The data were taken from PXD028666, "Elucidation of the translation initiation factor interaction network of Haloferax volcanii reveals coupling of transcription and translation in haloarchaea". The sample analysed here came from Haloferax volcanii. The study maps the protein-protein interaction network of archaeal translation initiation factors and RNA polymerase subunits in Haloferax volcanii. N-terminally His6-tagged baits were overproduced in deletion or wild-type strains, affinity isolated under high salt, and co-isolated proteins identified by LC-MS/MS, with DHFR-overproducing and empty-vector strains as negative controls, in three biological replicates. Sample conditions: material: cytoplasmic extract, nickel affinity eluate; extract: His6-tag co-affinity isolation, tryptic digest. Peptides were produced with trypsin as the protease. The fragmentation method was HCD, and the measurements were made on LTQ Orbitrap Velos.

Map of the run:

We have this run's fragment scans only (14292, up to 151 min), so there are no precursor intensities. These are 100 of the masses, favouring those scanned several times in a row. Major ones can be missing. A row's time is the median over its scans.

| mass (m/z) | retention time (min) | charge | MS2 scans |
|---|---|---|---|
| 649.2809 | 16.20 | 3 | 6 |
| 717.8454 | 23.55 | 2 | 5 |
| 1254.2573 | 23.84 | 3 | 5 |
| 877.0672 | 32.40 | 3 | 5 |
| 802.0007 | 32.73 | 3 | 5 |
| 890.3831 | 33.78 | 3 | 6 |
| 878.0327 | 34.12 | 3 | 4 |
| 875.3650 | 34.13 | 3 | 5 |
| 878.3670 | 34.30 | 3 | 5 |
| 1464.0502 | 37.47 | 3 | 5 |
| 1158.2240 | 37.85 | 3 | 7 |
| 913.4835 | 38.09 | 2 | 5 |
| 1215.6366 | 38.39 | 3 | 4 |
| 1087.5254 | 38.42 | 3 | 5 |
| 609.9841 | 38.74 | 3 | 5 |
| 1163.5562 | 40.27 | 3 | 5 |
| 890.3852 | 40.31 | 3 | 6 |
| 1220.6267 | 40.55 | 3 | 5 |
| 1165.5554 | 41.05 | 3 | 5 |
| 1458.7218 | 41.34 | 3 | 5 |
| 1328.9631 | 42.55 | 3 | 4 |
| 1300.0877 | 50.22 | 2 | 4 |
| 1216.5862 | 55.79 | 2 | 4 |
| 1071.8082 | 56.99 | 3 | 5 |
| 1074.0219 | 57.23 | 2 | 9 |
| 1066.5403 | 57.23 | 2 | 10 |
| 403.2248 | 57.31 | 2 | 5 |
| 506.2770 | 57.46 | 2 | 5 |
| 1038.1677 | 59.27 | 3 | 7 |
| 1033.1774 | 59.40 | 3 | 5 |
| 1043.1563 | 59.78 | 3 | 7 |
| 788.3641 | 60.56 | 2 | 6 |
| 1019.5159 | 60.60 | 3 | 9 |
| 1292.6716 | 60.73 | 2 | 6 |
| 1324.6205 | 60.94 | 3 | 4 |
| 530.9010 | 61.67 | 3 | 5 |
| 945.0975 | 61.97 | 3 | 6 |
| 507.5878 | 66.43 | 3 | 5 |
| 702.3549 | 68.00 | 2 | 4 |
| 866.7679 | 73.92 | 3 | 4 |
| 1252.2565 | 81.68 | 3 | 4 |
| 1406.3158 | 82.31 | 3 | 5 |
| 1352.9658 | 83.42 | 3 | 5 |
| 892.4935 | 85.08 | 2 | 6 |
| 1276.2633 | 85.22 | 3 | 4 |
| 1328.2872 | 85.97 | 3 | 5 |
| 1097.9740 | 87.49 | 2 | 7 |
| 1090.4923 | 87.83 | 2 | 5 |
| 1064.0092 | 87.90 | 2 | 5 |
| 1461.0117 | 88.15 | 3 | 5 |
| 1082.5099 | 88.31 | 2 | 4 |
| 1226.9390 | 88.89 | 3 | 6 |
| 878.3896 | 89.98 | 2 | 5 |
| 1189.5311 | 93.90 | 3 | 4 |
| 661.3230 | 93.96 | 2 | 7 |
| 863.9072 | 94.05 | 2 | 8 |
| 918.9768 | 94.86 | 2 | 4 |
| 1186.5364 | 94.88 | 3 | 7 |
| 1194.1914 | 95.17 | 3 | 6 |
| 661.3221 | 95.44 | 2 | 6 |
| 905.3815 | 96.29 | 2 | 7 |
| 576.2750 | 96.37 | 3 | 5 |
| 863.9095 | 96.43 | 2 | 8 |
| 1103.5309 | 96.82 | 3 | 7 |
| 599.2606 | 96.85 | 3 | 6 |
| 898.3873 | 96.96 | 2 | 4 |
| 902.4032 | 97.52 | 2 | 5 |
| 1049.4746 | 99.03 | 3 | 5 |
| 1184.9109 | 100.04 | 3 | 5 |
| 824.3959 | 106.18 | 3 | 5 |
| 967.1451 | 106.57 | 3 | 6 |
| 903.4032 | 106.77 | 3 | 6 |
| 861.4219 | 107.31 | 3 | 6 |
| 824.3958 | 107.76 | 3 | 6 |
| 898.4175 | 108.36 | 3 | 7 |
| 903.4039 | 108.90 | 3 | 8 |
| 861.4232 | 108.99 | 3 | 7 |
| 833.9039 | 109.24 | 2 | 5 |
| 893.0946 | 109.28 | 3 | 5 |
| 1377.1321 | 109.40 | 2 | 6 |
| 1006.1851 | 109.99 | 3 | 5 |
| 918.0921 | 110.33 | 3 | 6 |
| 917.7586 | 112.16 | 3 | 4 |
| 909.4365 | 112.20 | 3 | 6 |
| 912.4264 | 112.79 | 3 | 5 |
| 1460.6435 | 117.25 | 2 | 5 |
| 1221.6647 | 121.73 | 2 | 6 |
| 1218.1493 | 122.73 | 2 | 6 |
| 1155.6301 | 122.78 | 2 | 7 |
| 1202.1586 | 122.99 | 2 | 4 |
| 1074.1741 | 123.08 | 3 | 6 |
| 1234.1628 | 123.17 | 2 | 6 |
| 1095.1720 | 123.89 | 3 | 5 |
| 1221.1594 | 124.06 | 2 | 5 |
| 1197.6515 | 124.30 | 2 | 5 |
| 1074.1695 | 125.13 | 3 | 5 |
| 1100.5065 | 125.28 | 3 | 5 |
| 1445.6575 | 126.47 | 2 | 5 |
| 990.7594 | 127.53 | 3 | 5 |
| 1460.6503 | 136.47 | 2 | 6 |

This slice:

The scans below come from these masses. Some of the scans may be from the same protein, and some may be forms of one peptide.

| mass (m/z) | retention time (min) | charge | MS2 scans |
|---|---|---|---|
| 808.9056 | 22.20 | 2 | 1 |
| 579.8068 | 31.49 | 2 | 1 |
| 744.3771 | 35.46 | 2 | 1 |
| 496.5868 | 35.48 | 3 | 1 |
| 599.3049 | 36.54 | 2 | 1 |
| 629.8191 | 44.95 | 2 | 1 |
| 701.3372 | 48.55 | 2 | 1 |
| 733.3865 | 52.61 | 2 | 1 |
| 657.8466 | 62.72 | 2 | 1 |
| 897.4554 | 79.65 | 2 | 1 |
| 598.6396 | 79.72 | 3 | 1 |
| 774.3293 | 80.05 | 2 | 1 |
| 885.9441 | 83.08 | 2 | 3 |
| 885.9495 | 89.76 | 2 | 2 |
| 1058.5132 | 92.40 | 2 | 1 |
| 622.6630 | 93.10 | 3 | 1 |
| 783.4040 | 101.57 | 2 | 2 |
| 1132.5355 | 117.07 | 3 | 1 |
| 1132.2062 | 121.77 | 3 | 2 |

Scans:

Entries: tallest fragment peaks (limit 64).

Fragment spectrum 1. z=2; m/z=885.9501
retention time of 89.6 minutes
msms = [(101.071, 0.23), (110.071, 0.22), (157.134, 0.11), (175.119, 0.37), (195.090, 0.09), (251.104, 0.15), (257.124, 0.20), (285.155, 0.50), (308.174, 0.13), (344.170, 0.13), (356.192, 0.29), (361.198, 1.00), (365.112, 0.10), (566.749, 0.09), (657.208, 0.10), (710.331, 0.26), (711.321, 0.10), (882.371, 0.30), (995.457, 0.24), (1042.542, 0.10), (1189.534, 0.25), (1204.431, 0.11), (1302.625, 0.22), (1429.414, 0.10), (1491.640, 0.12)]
Rank 1: VGQAILGHIGDAYDWR
Match confidence: near certain
Protein: NAD-dependent glucose-6-phosphate dehydrogenase (azf, D4GS48)
Peaks accounted for: y1 (175.12); y2 (361.20); y5 (710.33); y7 (882.37); y8 (995.46); y10 (1189.53); y11 (1302.63); b3 (285.16); b4 (356.19); y2-NH3 (344.17); int(GQA) (257.12); imm(Q) (101.07); imm(H) (110.07)

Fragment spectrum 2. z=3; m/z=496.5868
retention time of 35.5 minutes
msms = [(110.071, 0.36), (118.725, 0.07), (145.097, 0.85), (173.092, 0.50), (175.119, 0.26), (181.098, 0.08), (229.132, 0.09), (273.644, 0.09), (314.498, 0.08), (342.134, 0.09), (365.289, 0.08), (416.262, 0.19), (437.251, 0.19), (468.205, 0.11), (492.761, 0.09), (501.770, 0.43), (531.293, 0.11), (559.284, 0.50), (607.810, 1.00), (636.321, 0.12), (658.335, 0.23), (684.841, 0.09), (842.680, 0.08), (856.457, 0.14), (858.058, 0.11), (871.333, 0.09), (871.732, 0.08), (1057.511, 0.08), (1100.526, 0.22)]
Rank 1: TATPDESVRDAVAR
Match confidence: near certain
Protein: CBS domain-containing protein (FQA18_03875, A0A558GDP7)
Peaks accounted for: y1 (175.12); y4 (416.26); y5 (531.29); y8^2 (437.25); y9^2 (501.77); y10^2 (559.28); y11^2 (607.81); y12^2 (658.34); b2 (173.09); y2-NH3 (229.13); y8-NH3 (856.46); y9-H2O^2 (492.76); y10-NH3 (1100.53); y13-H2O^2 (684.84); b5-H2O (468.21); a2 (145.10)

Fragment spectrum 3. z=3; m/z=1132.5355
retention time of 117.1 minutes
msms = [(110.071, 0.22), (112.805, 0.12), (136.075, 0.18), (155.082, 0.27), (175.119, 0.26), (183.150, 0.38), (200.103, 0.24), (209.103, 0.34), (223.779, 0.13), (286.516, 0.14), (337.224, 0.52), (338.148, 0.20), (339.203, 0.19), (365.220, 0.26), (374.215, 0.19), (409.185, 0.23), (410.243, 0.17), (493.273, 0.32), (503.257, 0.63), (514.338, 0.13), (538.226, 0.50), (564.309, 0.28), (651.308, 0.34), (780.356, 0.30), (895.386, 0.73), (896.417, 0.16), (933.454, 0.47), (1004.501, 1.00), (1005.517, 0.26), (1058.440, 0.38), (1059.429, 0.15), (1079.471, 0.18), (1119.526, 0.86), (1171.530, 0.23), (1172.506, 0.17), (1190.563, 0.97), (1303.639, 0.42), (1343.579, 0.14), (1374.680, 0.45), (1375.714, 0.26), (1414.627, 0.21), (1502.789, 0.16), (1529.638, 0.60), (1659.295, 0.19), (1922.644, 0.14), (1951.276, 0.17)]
Rank 1: HAEAELEDYLGDADPGPIQALAN(deam)ATTLDEAQR
Match confidence: near certain
Protein: DUF3209 family protein (GOC85_11635, A0A8T5C829)
Peaks accounted for: y1 (175.12); y3 (374.22); y4 (503.26); y8 (933.45); y9 (1004.50); y10 (1119.53); y11 (1190.56); y12 (1303.64); y13 (1374.68); b2 (209.10); b3 (338.15); b4 (409.19); b5 (538.23); b6 (651.31); b7 (780.36); b8 (895.39); b9 (1058.44); b10 (1171.53); b12 (1343.58); b13 (1414.63); b14 (1529.64); int(PG) (155.08); int(QA) (200.10); int(PIQ) (339.20); int(PGPI) (365.22); int(PIQA) (410.24); int(PGPIQ) (493.27); imm(H) (110.07); imm(Y) (136.08)

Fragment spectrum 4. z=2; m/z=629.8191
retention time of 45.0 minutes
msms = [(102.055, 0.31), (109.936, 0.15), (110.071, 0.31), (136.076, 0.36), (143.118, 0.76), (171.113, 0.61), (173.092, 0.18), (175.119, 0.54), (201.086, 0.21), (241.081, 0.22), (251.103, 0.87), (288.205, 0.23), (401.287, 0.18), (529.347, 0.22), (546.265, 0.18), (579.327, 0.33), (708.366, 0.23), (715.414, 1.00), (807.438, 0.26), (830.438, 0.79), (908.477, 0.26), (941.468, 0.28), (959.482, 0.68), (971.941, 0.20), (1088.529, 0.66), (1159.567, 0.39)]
Rank 1: VAEEDGEQILR
Match confidence: near certain
Protein: ABC transporter ATP-binding protein (JK351_14060, A0A8T5D2U0)
Peaks accounted for: y1 (175.12); y2 (288.21); y3 (401.29); y4 (529.35); y6 (715.41); y7 (830.44); y8 (959.48); y9 (1088.53); y10 (1159.57); b2 (171.11); y8-H2O (941.47); a2 (143.12); int(AE-CO) (173.09); int(AE) (201.09); imm(E) (102.06)

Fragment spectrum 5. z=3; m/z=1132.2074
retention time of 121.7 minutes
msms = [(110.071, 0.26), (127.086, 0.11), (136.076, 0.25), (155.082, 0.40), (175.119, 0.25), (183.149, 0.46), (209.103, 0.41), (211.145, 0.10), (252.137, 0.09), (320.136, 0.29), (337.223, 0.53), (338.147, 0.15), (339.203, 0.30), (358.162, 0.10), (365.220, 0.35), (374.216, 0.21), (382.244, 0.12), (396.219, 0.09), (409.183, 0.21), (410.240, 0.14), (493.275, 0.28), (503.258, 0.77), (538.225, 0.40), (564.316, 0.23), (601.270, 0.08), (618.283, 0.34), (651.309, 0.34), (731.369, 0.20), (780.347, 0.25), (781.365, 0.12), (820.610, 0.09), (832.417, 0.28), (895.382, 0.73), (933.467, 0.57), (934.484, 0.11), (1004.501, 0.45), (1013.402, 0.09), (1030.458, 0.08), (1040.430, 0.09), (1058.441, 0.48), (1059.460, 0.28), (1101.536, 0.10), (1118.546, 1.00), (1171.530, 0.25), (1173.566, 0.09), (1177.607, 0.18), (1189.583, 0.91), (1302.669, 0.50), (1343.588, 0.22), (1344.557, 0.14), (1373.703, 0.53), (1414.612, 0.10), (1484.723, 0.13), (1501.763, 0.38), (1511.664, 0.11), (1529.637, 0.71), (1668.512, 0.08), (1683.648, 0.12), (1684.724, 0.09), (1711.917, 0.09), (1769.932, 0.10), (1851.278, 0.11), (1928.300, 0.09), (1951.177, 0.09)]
Compared with scan 3, the neutral mass is about 0.98 Da lighter. Recurring here: scan 3's b12, b13, b14, y1, y3, y4, y8 and y9. Shifted by that mass: scan 3's y10 to 1118.55, y11 to 1189.58, y12 to 1302.67, y13 to 1373.70.
Rank 1: HAEAELEDYLGDADPGPIQALANATTLDEAQR
Match confidence: near certain
Protein: DUF3209 family protein (GOC85_11635, A0A8T5C829)
Peaks accounted for: y1 (175.12); y3 (374.22); y4 (503.26); y5 (618.28); y6 (731.37); y7 (832.42); y8 (933.47); y9 (1004.50); y10 (1118.55); y11 (1189.58); y12 (1302.67); y13 (1373.70); y14 (1501.76); y16 (1711.92); b2 (209.10); b3 (338.15); b4 (409.18); b5 (538.23); b6 (651.31); b7 (780.35); b8 (895.38); b9 (1058.44); b10 (1171.53); b12 (1343.59); b13 (1414.61); b14 (1529.64); y14-NH3 (1484.72); b3-H2O (320.14); b9-H2O (1040.43); int(PG-CO) (127.09); int(PG) (155.08); int(PI-CO) (183.15); int(PI) (211.15); int(PGP) (252.14); int(PIQ) (339.20); int(LED) (358.16); int(PGPI) (365.22); int(PIQA) (410.24); int(PGPIQ) (493.28); int(PGPIQA) (564.32); imm(H) (110.07); imm(Y) (136.08)

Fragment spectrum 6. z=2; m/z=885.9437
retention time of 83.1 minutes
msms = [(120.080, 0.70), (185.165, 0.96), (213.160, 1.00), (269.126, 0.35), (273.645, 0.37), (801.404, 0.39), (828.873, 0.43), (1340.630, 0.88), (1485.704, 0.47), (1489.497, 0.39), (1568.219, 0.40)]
Rank 1: IVFAPGNAAEAYYQTR
Match confidence: toss-up
Protein: 2-oxoglutarate synthase subunit KorA (FQA18_12820, A0A558G938), if the peptide is right
Peaks accounted for: y6 (801.40); y12 (1340.63); b2 (213.16); a2 (185.17); int(PGN) (269.13); imm(F) (120.08)

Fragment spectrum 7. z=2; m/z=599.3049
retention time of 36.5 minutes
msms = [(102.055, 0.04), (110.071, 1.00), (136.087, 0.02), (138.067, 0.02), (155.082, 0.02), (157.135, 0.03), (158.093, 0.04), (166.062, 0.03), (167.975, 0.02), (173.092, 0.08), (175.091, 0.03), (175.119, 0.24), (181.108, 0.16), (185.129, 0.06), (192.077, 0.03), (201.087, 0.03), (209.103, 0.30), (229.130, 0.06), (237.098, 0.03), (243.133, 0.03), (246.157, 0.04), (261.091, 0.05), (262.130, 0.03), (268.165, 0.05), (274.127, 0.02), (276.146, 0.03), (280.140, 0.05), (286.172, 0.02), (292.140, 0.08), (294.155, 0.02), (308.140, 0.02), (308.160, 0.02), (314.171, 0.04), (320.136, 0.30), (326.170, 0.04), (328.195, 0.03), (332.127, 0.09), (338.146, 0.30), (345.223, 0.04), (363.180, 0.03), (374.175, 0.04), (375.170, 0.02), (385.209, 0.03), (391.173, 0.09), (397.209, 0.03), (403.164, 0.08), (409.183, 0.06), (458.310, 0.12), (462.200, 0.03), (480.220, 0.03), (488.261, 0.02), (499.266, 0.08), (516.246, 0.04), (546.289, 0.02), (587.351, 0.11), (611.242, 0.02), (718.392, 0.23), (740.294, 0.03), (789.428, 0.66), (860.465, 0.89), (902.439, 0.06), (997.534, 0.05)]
Rank 1: EAHAAMELVAR
Match confidence: near certain
Protein: Arginase (rocF, D4GZ04)
Peaks accounted for: y1 (175.12); y2 (246.16); y3 (345.22); y4 (458.31); y5 (587.35); y6 (718.39); y7 (789.43); y8 (860.47); y9 (997.53); y9^2 (499.27); b2 (201.09); b3 (338.15); b4 (409.18); b5 (480.22); y1-NH3 (158.09); y2-NH3 (229.13); y3-NH3 (328.20); b3-H2O (320.14); b4-H2O (391.17); a1 (102.06); a2 (173.09); int(AH-CO) (181.11); int(AH) (209.10); int(EL) (243.13); int(ME) (261.09); int(AHA) (280.14); int(AME) (332.13); int(MEL) (374.18); int(AAME) (403.16); imm(H) (110.07)

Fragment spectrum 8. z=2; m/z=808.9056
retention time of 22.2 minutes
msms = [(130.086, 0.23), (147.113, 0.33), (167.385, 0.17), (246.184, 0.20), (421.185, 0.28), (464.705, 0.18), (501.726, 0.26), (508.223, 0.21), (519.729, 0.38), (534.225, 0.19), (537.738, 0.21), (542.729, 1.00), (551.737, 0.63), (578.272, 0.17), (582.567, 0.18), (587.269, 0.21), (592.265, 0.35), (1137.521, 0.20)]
Rank 1: unidentified

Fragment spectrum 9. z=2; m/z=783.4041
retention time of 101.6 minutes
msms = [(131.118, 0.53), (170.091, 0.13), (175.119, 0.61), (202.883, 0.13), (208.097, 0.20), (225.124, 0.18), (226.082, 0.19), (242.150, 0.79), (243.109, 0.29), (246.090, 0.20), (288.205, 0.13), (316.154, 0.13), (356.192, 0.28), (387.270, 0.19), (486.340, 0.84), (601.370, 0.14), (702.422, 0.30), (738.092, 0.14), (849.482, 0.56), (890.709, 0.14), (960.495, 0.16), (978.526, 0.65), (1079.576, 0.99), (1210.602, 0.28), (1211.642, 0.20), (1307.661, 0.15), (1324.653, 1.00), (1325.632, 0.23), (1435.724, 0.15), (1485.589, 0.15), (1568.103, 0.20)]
Rank 1: IQNMTEFTDVVLR
Match confidence: near certain
Protein: Thiamine thiazole synthase (thi4, D4GSS5)
Peaks accounted for: y1 (175.12); y2 (288.21); y3 (387.27); y4 (486.34); y5 (601.37); y6 (702.42); y7 (849.48); y8 (978.53); y9 (1079.58); y10 (1210.60); y11 (1324.65); b2 (242.15); b3 (356.19); b2-NH3 (225.12); int(QN) (243.11); int(NM) (246.09)

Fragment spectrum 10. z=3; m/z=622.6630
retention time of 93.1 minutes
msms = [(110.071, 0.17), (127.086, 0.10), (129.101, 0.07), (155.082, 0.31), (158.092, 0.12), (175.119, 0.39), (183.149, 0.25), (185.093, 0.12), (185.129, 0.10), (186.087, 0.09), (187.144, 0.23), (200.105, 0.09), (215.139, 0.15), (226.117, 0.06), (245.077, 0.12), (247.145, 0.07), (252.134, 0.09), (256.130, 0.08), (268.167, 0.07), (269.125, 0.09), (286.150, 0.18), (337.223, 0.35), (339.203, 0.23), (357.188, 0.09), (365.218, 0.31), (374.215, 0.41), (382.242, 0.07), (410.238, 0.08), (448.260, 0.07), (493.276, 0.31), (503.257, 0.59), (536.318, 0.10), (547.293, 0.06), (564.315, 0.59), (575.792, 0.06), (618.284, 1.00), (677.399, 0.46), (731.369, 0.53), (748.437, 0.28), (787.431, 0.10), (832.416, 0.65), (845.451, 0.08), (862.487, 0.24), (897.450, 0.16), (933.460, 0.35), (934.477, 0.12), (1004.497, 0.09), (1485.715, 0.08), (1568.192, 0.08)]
Against scan 5, this peptide measures about 1528.63 Da lighter. Shared peaks include scan 5's y1, y3, y4, y5, y6, y7, y8 and y9.
Rank 1: PGPIQALANATTLDEAQR
Match confidence: near certain
Protein: DUF3209 family protein (GOC85_11635, A0A8T5C829)
Peaks accounted for: y1 (175.12); y3 (374.22); y4 (503.26); y5 (618.28); y6 (731.37); y7 (832.42); y8 (933.46); y9 (1004.50); b2 (155.08); b3 (252.13); b4 (365.22); b5 (493.28); b6 (564.32); b7 (677.40); b8 (748.44); b9 (862.49); y1-NH3 (158.09); y2-NH3 (286.15); y3-NH3 (357.19); b6-NH3 (547.29); b9-NH3 (845.45); a2 (127.09); a4 (337.22); a6 (536.32); int(AL) (185.13); int(AN) (186.09); int(TL-CO) (187.14); int(QA) (200.11); int(TL) (215.14); int(DE) (245.08); int(GPI) (268.17); int(PIQ) (339.20); int(PIQA) (410.24)

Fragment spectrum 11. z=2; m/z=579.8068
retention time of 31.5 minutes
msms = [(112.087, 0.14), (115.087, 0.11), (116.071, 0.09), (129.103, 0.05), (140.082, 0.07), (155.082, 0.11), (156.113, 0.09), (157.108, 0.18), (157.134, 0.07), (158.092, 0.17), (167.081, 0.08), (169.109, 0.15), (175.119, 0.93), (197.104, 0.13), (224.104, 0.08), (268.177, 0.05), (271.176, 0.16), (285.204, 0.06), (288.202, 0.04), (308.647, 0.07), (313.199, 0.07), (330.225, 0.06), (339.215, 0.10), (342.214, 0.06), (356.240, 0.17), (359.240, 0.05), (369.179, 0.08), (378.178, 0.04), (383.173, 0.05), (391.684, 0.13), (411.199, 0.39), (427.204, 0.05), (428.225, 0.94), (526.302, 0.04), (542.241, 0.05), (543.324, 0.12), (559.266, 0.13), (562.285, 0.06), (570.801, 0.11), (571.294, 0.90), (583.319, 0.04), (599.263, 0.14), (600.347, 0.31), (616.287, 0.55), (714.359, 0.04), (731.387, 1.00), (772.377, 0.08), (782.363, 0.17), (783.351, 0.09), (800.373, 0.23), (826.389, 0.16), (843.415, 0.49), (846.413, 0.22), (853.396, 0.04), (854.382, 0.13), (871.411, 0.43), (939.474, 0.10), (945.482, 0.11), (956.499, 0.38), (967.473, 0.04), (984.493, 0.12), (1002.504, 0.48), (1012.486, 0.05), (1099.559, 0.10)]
Rank 1: RGVDMGPSAIR
Match confidence: near certain
Protein: Arginase (rocF, D4GZ04)
Peaks accounted for: y1 (175.12); y2 (288.20); y3 (359.24); y5 (543.32); y6 (600.35); y7 (731.39); y8 (846.41); y9 (945.48); y10 (1002.50); b3 (313.20); b4 (428.23); b5 (559.27); b6 (616.29); b6^2 (308.65); b8 (800.37); b9 (871.41); b10 (984.49); y1-H2O (157.11); y1-NH3 (158.09); y2-NH3 (271.18); y3-NH3 (342.21); y5-NH3 (526.30); y6-NH3 (583.32); y7-NH3 (714.36); b2-NH3 (197.10); b4-NH3 (411.20); b5-NH3 (542.24); b6-NH3 (599.26); b8-H2O (782.36); b8-NH3 (783.35); b8-H2O^2 (391.68); b9-H2O (853.40); b9-NH3 (854.38); b9-H2O^2 (427.20); b10-NH3 (967.47); a3 (285.20); a8 (772.38); a9 (843.42); a10 (956.50); parent-H2O^2 (570.80); parent-NH3^2 (571.29); int(GP) (155.08); imm(R-NH3) (112.09)

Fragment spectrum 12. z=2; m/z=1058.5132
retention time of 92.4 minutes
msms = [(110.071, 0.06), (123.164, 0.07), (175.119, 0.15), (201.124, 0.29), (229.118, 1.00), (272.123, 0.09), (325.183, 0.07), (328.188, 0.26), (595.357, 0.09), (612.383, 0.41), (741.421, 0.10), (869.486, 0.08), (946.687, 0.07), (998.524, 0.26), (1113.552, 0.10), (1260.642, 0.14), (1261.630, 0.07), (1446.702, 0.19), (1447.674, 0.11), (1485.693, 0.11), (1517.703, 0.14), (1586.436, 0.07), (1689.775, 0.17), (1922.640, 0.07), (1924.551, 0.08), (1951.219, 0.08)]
Rank 1: VEVVGDAGEFDEQEPNILR
Match confidence: near certain
Protein: DNA-directed RNA polymerase subunit Rpo3 (rpo3, A0A558G974)
Peaks accounted for: y1 (175.12); y5 (612.38); y6 (741.42); y7 (869.49); y8 (998.52); y9 (1113.55); y12 (1446.70); y13 (1517.70); y15 (1689.78); b2 (229.12); b3 (328.19); y5-NH3 (595.36); a2 (201.12); int(VGD) (272.12)

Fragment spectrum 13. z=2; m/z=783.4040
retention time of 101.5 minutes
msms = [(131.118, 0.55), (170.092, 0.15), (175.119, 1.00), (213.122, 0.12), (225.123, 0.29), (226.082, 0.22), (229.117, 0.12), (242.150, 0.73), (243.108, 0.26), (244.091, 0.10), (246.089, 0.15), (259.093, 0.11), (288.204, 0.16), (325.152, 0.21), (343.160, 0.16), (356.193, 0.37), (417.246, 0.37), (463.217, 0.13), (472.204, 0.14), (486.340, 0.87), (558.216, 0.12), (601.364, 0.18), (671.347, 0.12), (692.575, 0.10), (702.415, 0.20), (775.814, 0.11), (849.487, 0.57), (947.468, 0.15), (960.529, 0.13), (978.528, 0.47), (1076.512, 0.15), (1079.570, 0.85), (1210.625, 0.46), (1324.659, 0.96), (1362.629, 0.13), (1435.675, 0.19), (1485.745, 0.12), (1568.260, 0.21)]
Same precursor as scan 9 and at about the same time. Recurring here: scan 9's y4, y5, y6, y7, y8, y9, y10 and y11.
Rank 1: IQNMTEFTDVVLR
Match confidence: near certain
Protein: Thiamine thiazole synthase (thi4, D4GSS5)
Peaks accounted for: y1 (175.12); y2 (288.20); y4 (486.34); y5 (601.36); y6 (702.42); y7 (849.49); y8 (978.53); y9 (1079.57); y10 (1210.63); y11 (1324.66); b2 (242.15); b3 (356.19); b2-NH3 (225.12); int(QN) (243.11); int(NM) (246.09); int(FTDV) (463.22)

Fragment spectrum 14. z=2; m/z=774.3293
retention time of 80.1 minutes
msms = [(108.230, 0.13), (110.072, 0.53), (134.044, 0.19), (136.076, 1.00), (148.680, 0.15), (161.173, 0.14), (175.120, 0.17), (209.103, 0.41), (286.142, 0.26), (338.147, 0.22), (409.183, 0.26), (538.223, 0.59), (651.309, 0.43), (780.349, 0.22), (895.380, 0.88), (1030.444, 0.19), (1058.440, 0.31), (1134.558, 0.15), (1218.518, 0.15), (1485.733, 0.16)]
Against scan 5, this peptide measures about 1846.96 Da lighter. The peaks in common include that scan's b2, b3, b4, b5, b6, b7, b8 and b9.
Rank 1: HAEAELEDYLGDAD
Match confidence: near certain
Protein: DUF3209 family protein (GOC85_11635, A0A8T5C829)
Peaks accounted for: y1 (134.04); b2 (209.10); b3 (338.15); b4 (409.18); b5 (538.22); b6 (651.31); b7 (780.35); b8 (895.38); b9 (1058.44); a9 (1030.44); int(LGD) (286.14); imm(H) (110.07); imm(Y) (136.08)

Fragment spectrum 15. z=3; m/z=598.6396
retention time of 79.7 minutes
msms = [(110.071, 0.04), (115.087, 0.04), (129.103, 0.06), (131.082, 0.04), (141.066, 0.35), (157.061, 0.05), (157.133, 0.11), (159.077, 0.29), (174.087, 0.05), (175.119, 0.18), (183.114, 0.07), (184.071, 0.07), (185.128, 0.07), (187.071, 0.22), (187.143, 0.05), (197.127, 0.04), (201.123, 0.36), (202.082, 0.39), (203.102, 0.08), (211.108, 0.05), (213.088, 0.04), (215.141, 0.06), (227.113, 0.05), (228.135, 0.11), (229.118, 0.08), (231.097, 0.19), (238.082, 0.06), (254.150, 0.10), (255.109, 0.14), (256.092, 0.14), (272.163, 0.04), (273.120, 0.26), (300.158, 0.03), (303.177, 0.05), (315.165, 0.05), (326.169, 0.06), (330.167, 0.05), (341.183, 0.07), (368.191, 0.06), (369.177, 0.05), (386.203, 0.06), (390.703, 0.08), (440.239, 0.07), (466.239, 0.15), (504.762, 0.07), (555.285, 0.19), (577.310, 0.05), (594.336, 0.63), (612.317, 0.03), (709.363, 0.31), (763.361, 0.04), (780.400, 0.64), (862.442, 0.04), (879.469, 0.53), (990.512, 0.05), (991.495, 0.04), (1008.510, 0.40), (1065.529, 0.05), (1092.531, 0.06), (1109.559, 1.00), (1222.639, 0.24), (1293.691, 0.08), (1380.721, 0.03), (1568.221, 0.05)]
Rank 1: ADINSAITEVADKYQR
Match confidence: near certain
Protein: CBS domain-containing protein (FQA18_03875, A0A558GDP7)
Peaks accounted for: y1 (175.12); y2 (303.18); y3 (466.24); y4 (594.34); y5 (709.36); y6 (780.40); y6^2 (390.70); y7 (879.47); y7^2 (440.24); y8 (1008.51); y8^2 (504.76); y9 (1109.56); y9^2 (555.29); y10 (1222.64); y11 (1293.69); y12 (1380.72); b2 (187.07); b3 (300.16); y4-NH3 (577.31); y7-NH3 (862.44); y8-H2O (990.51); y8-NH3 (991.50); y9-NH3 (1092.53); a2 (159.08); a3 (272.16); int(AI-CO) (157.13); int(NS-CO) (174.09); int(NS-H2O) (184.07); int(AI) (185.13); int(IT-CO) (187.14); int(IT-H2O) (197.13); int(DI-CO) (201.12); int(NS) (202.08); int(TE-CO) (203.10); int(TE-H2O) (213.09); int(IT) (215.14); int(IN) (228.14); int(DI) (229.12); int(TE) (231.10); int(NSA-H2O) (255.11); int(NSA) (273.12); int(INS) (315.17); int(TEV) (330.17); int(INSA) (386.20)

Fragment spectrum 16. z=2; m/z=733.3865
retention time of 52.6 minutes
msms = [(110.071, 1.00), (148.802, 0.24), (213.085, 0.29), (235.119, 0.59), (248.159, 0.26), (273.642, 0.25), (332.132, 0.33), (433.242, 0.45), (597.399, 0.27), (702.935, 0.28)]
Rank 1: HPDIGDSVVIGAGTK
Match confidence: toss-up
Protein: serine O-acetyltransferase (FQA18_17640, A0A6C0UYX3), if the peptide is right
Peaks accounted for: y2 (248.16); y5 (433.24); b2 (235.12); b3-H2O (332.13); int(PD) (213.09); imm(H) (110.07)

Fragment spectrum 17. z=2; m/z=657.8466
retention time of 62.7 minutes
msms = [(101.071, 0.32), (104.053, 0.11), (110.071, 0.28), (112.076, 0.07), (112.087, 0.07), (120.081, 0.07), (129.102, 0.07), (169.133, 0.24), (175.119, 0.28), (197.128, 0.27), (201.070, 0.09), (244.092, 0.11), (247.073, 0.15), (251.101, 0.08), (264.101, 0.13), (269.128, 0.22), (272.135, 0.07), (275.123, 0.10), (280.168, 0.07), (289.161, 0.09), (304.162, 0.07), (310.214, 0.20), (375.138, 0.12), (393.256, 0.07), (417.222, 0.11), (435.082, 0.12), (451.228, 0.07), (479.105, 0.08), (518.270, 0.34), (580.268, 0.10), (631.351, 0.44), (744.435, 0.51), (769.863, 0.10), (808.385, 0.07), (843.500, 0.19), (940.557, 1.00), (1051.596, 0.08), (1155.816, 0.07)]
Rank 1: MDQPVLLTGAGGR
Match confidence: near certain
Protein: NAD-dependent glucose-6-phosphate dehydrogenase (azf, D4GS48)
Peaks accounted for: y1 (175.12); y3 (289.16); y5 (417.22); y6 (518.27); y7 (631.35); y8 (744.44); y9 (843.50); y10 (940.56); b2 (247.07); b3 (375.14); y3-NH3 (272.14); y11-NH3 (1051.60); int(PV-CO) (169.13); int(PV) (197.13); int(DQ) (244.09); int(PVL) (310.21); imm(Q) (101.07); imm(M) (104.05); imm(R-NH3) (112.09)

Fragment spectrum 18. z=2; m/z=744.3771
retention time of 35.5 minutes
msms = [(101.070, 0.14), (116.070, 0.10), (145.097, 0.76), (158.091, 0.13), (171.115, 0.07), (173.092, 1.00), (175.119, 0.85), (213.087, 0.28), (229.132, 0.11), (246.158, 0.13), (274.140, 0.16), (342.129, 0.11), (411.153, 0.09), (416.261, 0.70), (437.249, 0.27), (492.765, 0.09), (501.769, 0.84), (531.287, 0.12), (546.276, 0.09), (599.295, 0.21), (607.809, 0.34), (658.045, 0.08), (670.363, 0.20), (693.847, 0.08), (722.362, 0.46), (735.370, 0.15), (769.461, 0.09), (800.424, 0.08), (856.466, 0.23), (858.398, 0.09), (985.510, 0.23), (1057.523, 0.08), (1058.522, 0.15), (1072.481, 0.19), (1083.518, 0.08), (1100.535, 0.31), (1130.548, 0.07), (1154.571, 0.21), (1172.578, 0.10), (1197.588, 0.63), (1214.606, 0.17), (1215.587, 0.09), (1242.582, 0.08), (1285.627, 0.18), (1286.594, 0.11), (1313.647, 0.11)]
Same neutral mass as scan 2, in a different charge state and at about the same time. Recurring here: scan 2's b2, y1, y4, y5, y8^2, y9^2 and y11^2.
Rank 1: TATPDESVRDAVAR
Match confidence: near certain
Protein: CBS domain-containing protein (FQA18_03875, A0A558GDP7)
Peaks accounted for: y1 (175.12); y2 (246.16); y4 (416.26); y5 (531.29); y8^2 (437.25); y9^2 (501.77); y11 (1214.61); y11^2 (607.81); y13^2 (693.85); b2 (173.09); b3 (274.14); b10 (1072.48); b12 (1242.58); b13 (1313.65); y1-NH3 (158.09); y2-NH3 (229.13); y6-NH3 (670.36); y8-NH3 (856.47); y9-NH3 (985.51); y9-H2O^2 (492.77); y10-NH3 (1100.54); y11-NH3 (1197.59); y11-NH3^2 (599.30); a2 (145.10); parent-H2O^2 (735.37); int(PD) (213.09); int(PDE) (342.13)

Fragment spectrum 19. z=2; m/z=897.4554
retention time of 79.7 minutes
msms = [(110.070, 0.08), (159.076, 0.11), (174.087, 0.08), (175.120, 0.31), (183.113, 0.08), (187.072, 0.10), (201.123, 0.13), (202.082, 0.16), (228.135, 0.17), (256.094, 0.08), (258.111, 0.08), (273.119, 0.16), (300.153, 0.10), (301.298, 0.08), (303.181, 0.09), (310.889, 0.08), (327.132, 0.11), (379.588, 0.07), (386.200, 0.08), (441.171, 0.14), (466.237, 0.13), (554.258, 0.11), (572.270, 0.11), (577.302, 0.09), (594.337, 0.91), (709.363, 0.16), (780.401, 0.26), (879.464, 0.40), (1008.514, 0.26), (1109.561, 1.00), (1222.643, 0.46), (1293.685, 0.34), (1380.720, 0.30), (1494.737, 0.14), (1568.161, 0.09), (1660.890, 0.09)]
The same neutral mass as scan 15, in a different charge state and at about the same time. Recurring here: that scan's y5, y6, y7, y8, y9, y10, y11 and y12.
Rank 1: ADINSAITEVADKYQR
Match confidence: near certain
Protein: CBS domain-containing protein (FQA18_03875, A0A558GDP7)
Peaks accounted for: y1 (175.12); y2 (303.18); y3 (466.24); y4 (594.34); y5 (709.36); y6 (780.40); y7 (879.46); y8 (1008.51); y9 (1109.56); y10 (1222.64); y11 (1293.69); y12 (1380.72); b2 (187.07); b3 (300.15); b6 (572.27); b6-H2O (554.26); a2 (159.08); int(NS-CO) (174.09); int(NS) (202.08); int(IN) (228.14); int(NSA) (273.12)

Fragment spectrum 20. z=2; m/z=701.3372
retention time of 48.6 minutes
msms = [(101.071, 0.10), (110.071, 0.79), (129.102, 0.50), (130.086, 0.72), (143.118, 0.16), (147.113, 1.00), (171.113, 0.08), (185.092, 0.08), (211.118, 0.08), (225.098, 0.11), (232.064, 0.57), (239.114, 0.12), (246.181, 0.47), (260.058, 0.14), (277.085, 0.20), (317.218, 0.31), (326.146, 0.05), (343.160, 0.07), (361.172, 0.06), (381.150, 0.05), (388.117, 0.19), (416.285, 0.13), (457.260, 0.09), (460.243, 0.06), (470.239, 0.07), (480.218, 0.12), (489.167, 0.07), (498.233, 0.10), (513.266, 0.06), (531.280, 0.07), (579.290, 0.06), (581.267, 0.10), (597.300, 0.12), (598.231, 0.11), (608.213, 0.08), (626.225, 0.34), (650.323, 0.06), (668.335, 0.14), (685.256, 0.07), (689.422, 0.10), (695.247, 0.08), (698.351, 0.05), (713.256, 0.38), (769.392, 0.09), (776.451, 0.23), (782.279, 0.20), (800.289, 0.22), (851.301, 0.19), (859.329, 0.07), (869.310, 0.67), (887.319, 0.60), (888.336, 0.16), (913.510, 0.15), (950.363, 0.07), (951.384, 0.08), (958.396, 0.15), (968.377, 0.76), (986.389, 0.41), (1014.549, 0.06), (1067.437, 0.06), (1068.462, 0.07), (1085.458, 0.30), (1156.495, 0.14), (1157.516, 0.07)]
Rank 1: no peptide assigned

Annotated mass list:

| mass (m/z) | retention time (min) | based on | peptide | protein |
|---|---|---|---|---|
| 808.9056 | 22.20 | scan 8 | unassigned | - |
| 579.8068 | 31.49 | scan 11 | RGVDMGPSAIR | rocF |
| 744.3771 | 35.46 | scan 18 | TATPDESVRDAVAR | CBS domain-containing protein (A0A558GDP7) |
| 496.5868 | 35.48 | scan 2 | TATPDESVRDAVAR | CBS domain-containing protein (A0A558GDP7) |
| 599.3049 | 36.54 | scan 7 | EAHAAMELVAR | rocF |
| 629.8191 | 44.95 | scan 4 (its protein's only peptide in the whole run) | VAEEDGEQILR | ABC transporter ATP-binding protein (A0A8T5D2U0) (rests on one peptide) |
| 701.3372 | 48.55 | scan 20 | unassigned | - |
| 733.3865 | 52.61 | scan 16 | HPDIGDSVVIGAGTK (uncertain) | serine O-acetyltransferase (A0A6C0UYX3), if the peptide is right |
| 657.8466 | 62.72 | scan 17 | MDQPVLLTGAGGR | azf |
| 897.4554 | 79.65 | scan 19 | ADINSAITEVADKYQR | CBS domain-containing protein (A0A558GDP7) |
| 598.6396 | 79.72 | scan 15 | ADINSAITEVADKYQR | CBS domain-containing protein (A0A558GDP7) |
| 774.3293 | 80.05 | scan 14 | HAEAELEDYLGDAD | DUF3209 family protein (A0A8T5C829) |
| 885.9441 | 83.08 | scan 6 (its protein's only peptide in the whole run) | IVFAPGNAAEAYYQTR (uncertain) | 2-oxoglutarate synthase subunit KorA (A0A558G938), if the peptide is right (rests on one peptide) |
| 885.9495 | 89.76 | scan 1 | VGQAILGHIGDAYDWR | azf |
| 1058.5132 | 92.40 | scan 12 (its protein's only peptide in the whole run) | VEVVGDAGEFDEQEPNILR | rpo3 (rests on one peptide) |
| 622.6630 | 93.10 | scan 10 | PGPIQALANATTLDEAQR | DUF3209 family protein (A0A8T5C829) |
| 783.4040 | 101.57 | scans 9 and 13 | IQNMTEFTDVVLR | thi4 |
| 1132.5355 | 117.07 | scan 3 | HAEAELEDYLGDADPGPIQALAN(deam)ATTLDEAQR | DUF3209 family protein (A0A8T5C829) |
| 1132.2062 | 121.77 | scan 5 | HAEAELEDYLGDADPGPIQALANATTLDEAQR | DUF3209 family protein (A0A8T5C829) |

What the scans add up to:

- Scans 1 and 17: 2 peptides of NAD-dependent glucose-6-phosphate dehydrogenase (azf, D4GS48). These scans cover residues 1-29 of its 262 residues.
- Scans 2, 15, 18 and 19: 2 peptides of CBS domain-containing protein (FQA18_03875, A0A558GDP7). These scans cover residues 212-225 and 282-297 of its 380 residues.
- Scans 3, 5, 10 and 14: 3 peptides of DUF3209 family protein (GOC85_11635, A0A8T5C829). These scans cover residues 27-58 of its 127 residues.
- Scans 7 and 11: 2 peptides of Arginase (rocF, D4GZ04). These scans cover residues 19-29 and 250-260 of its 299 residues.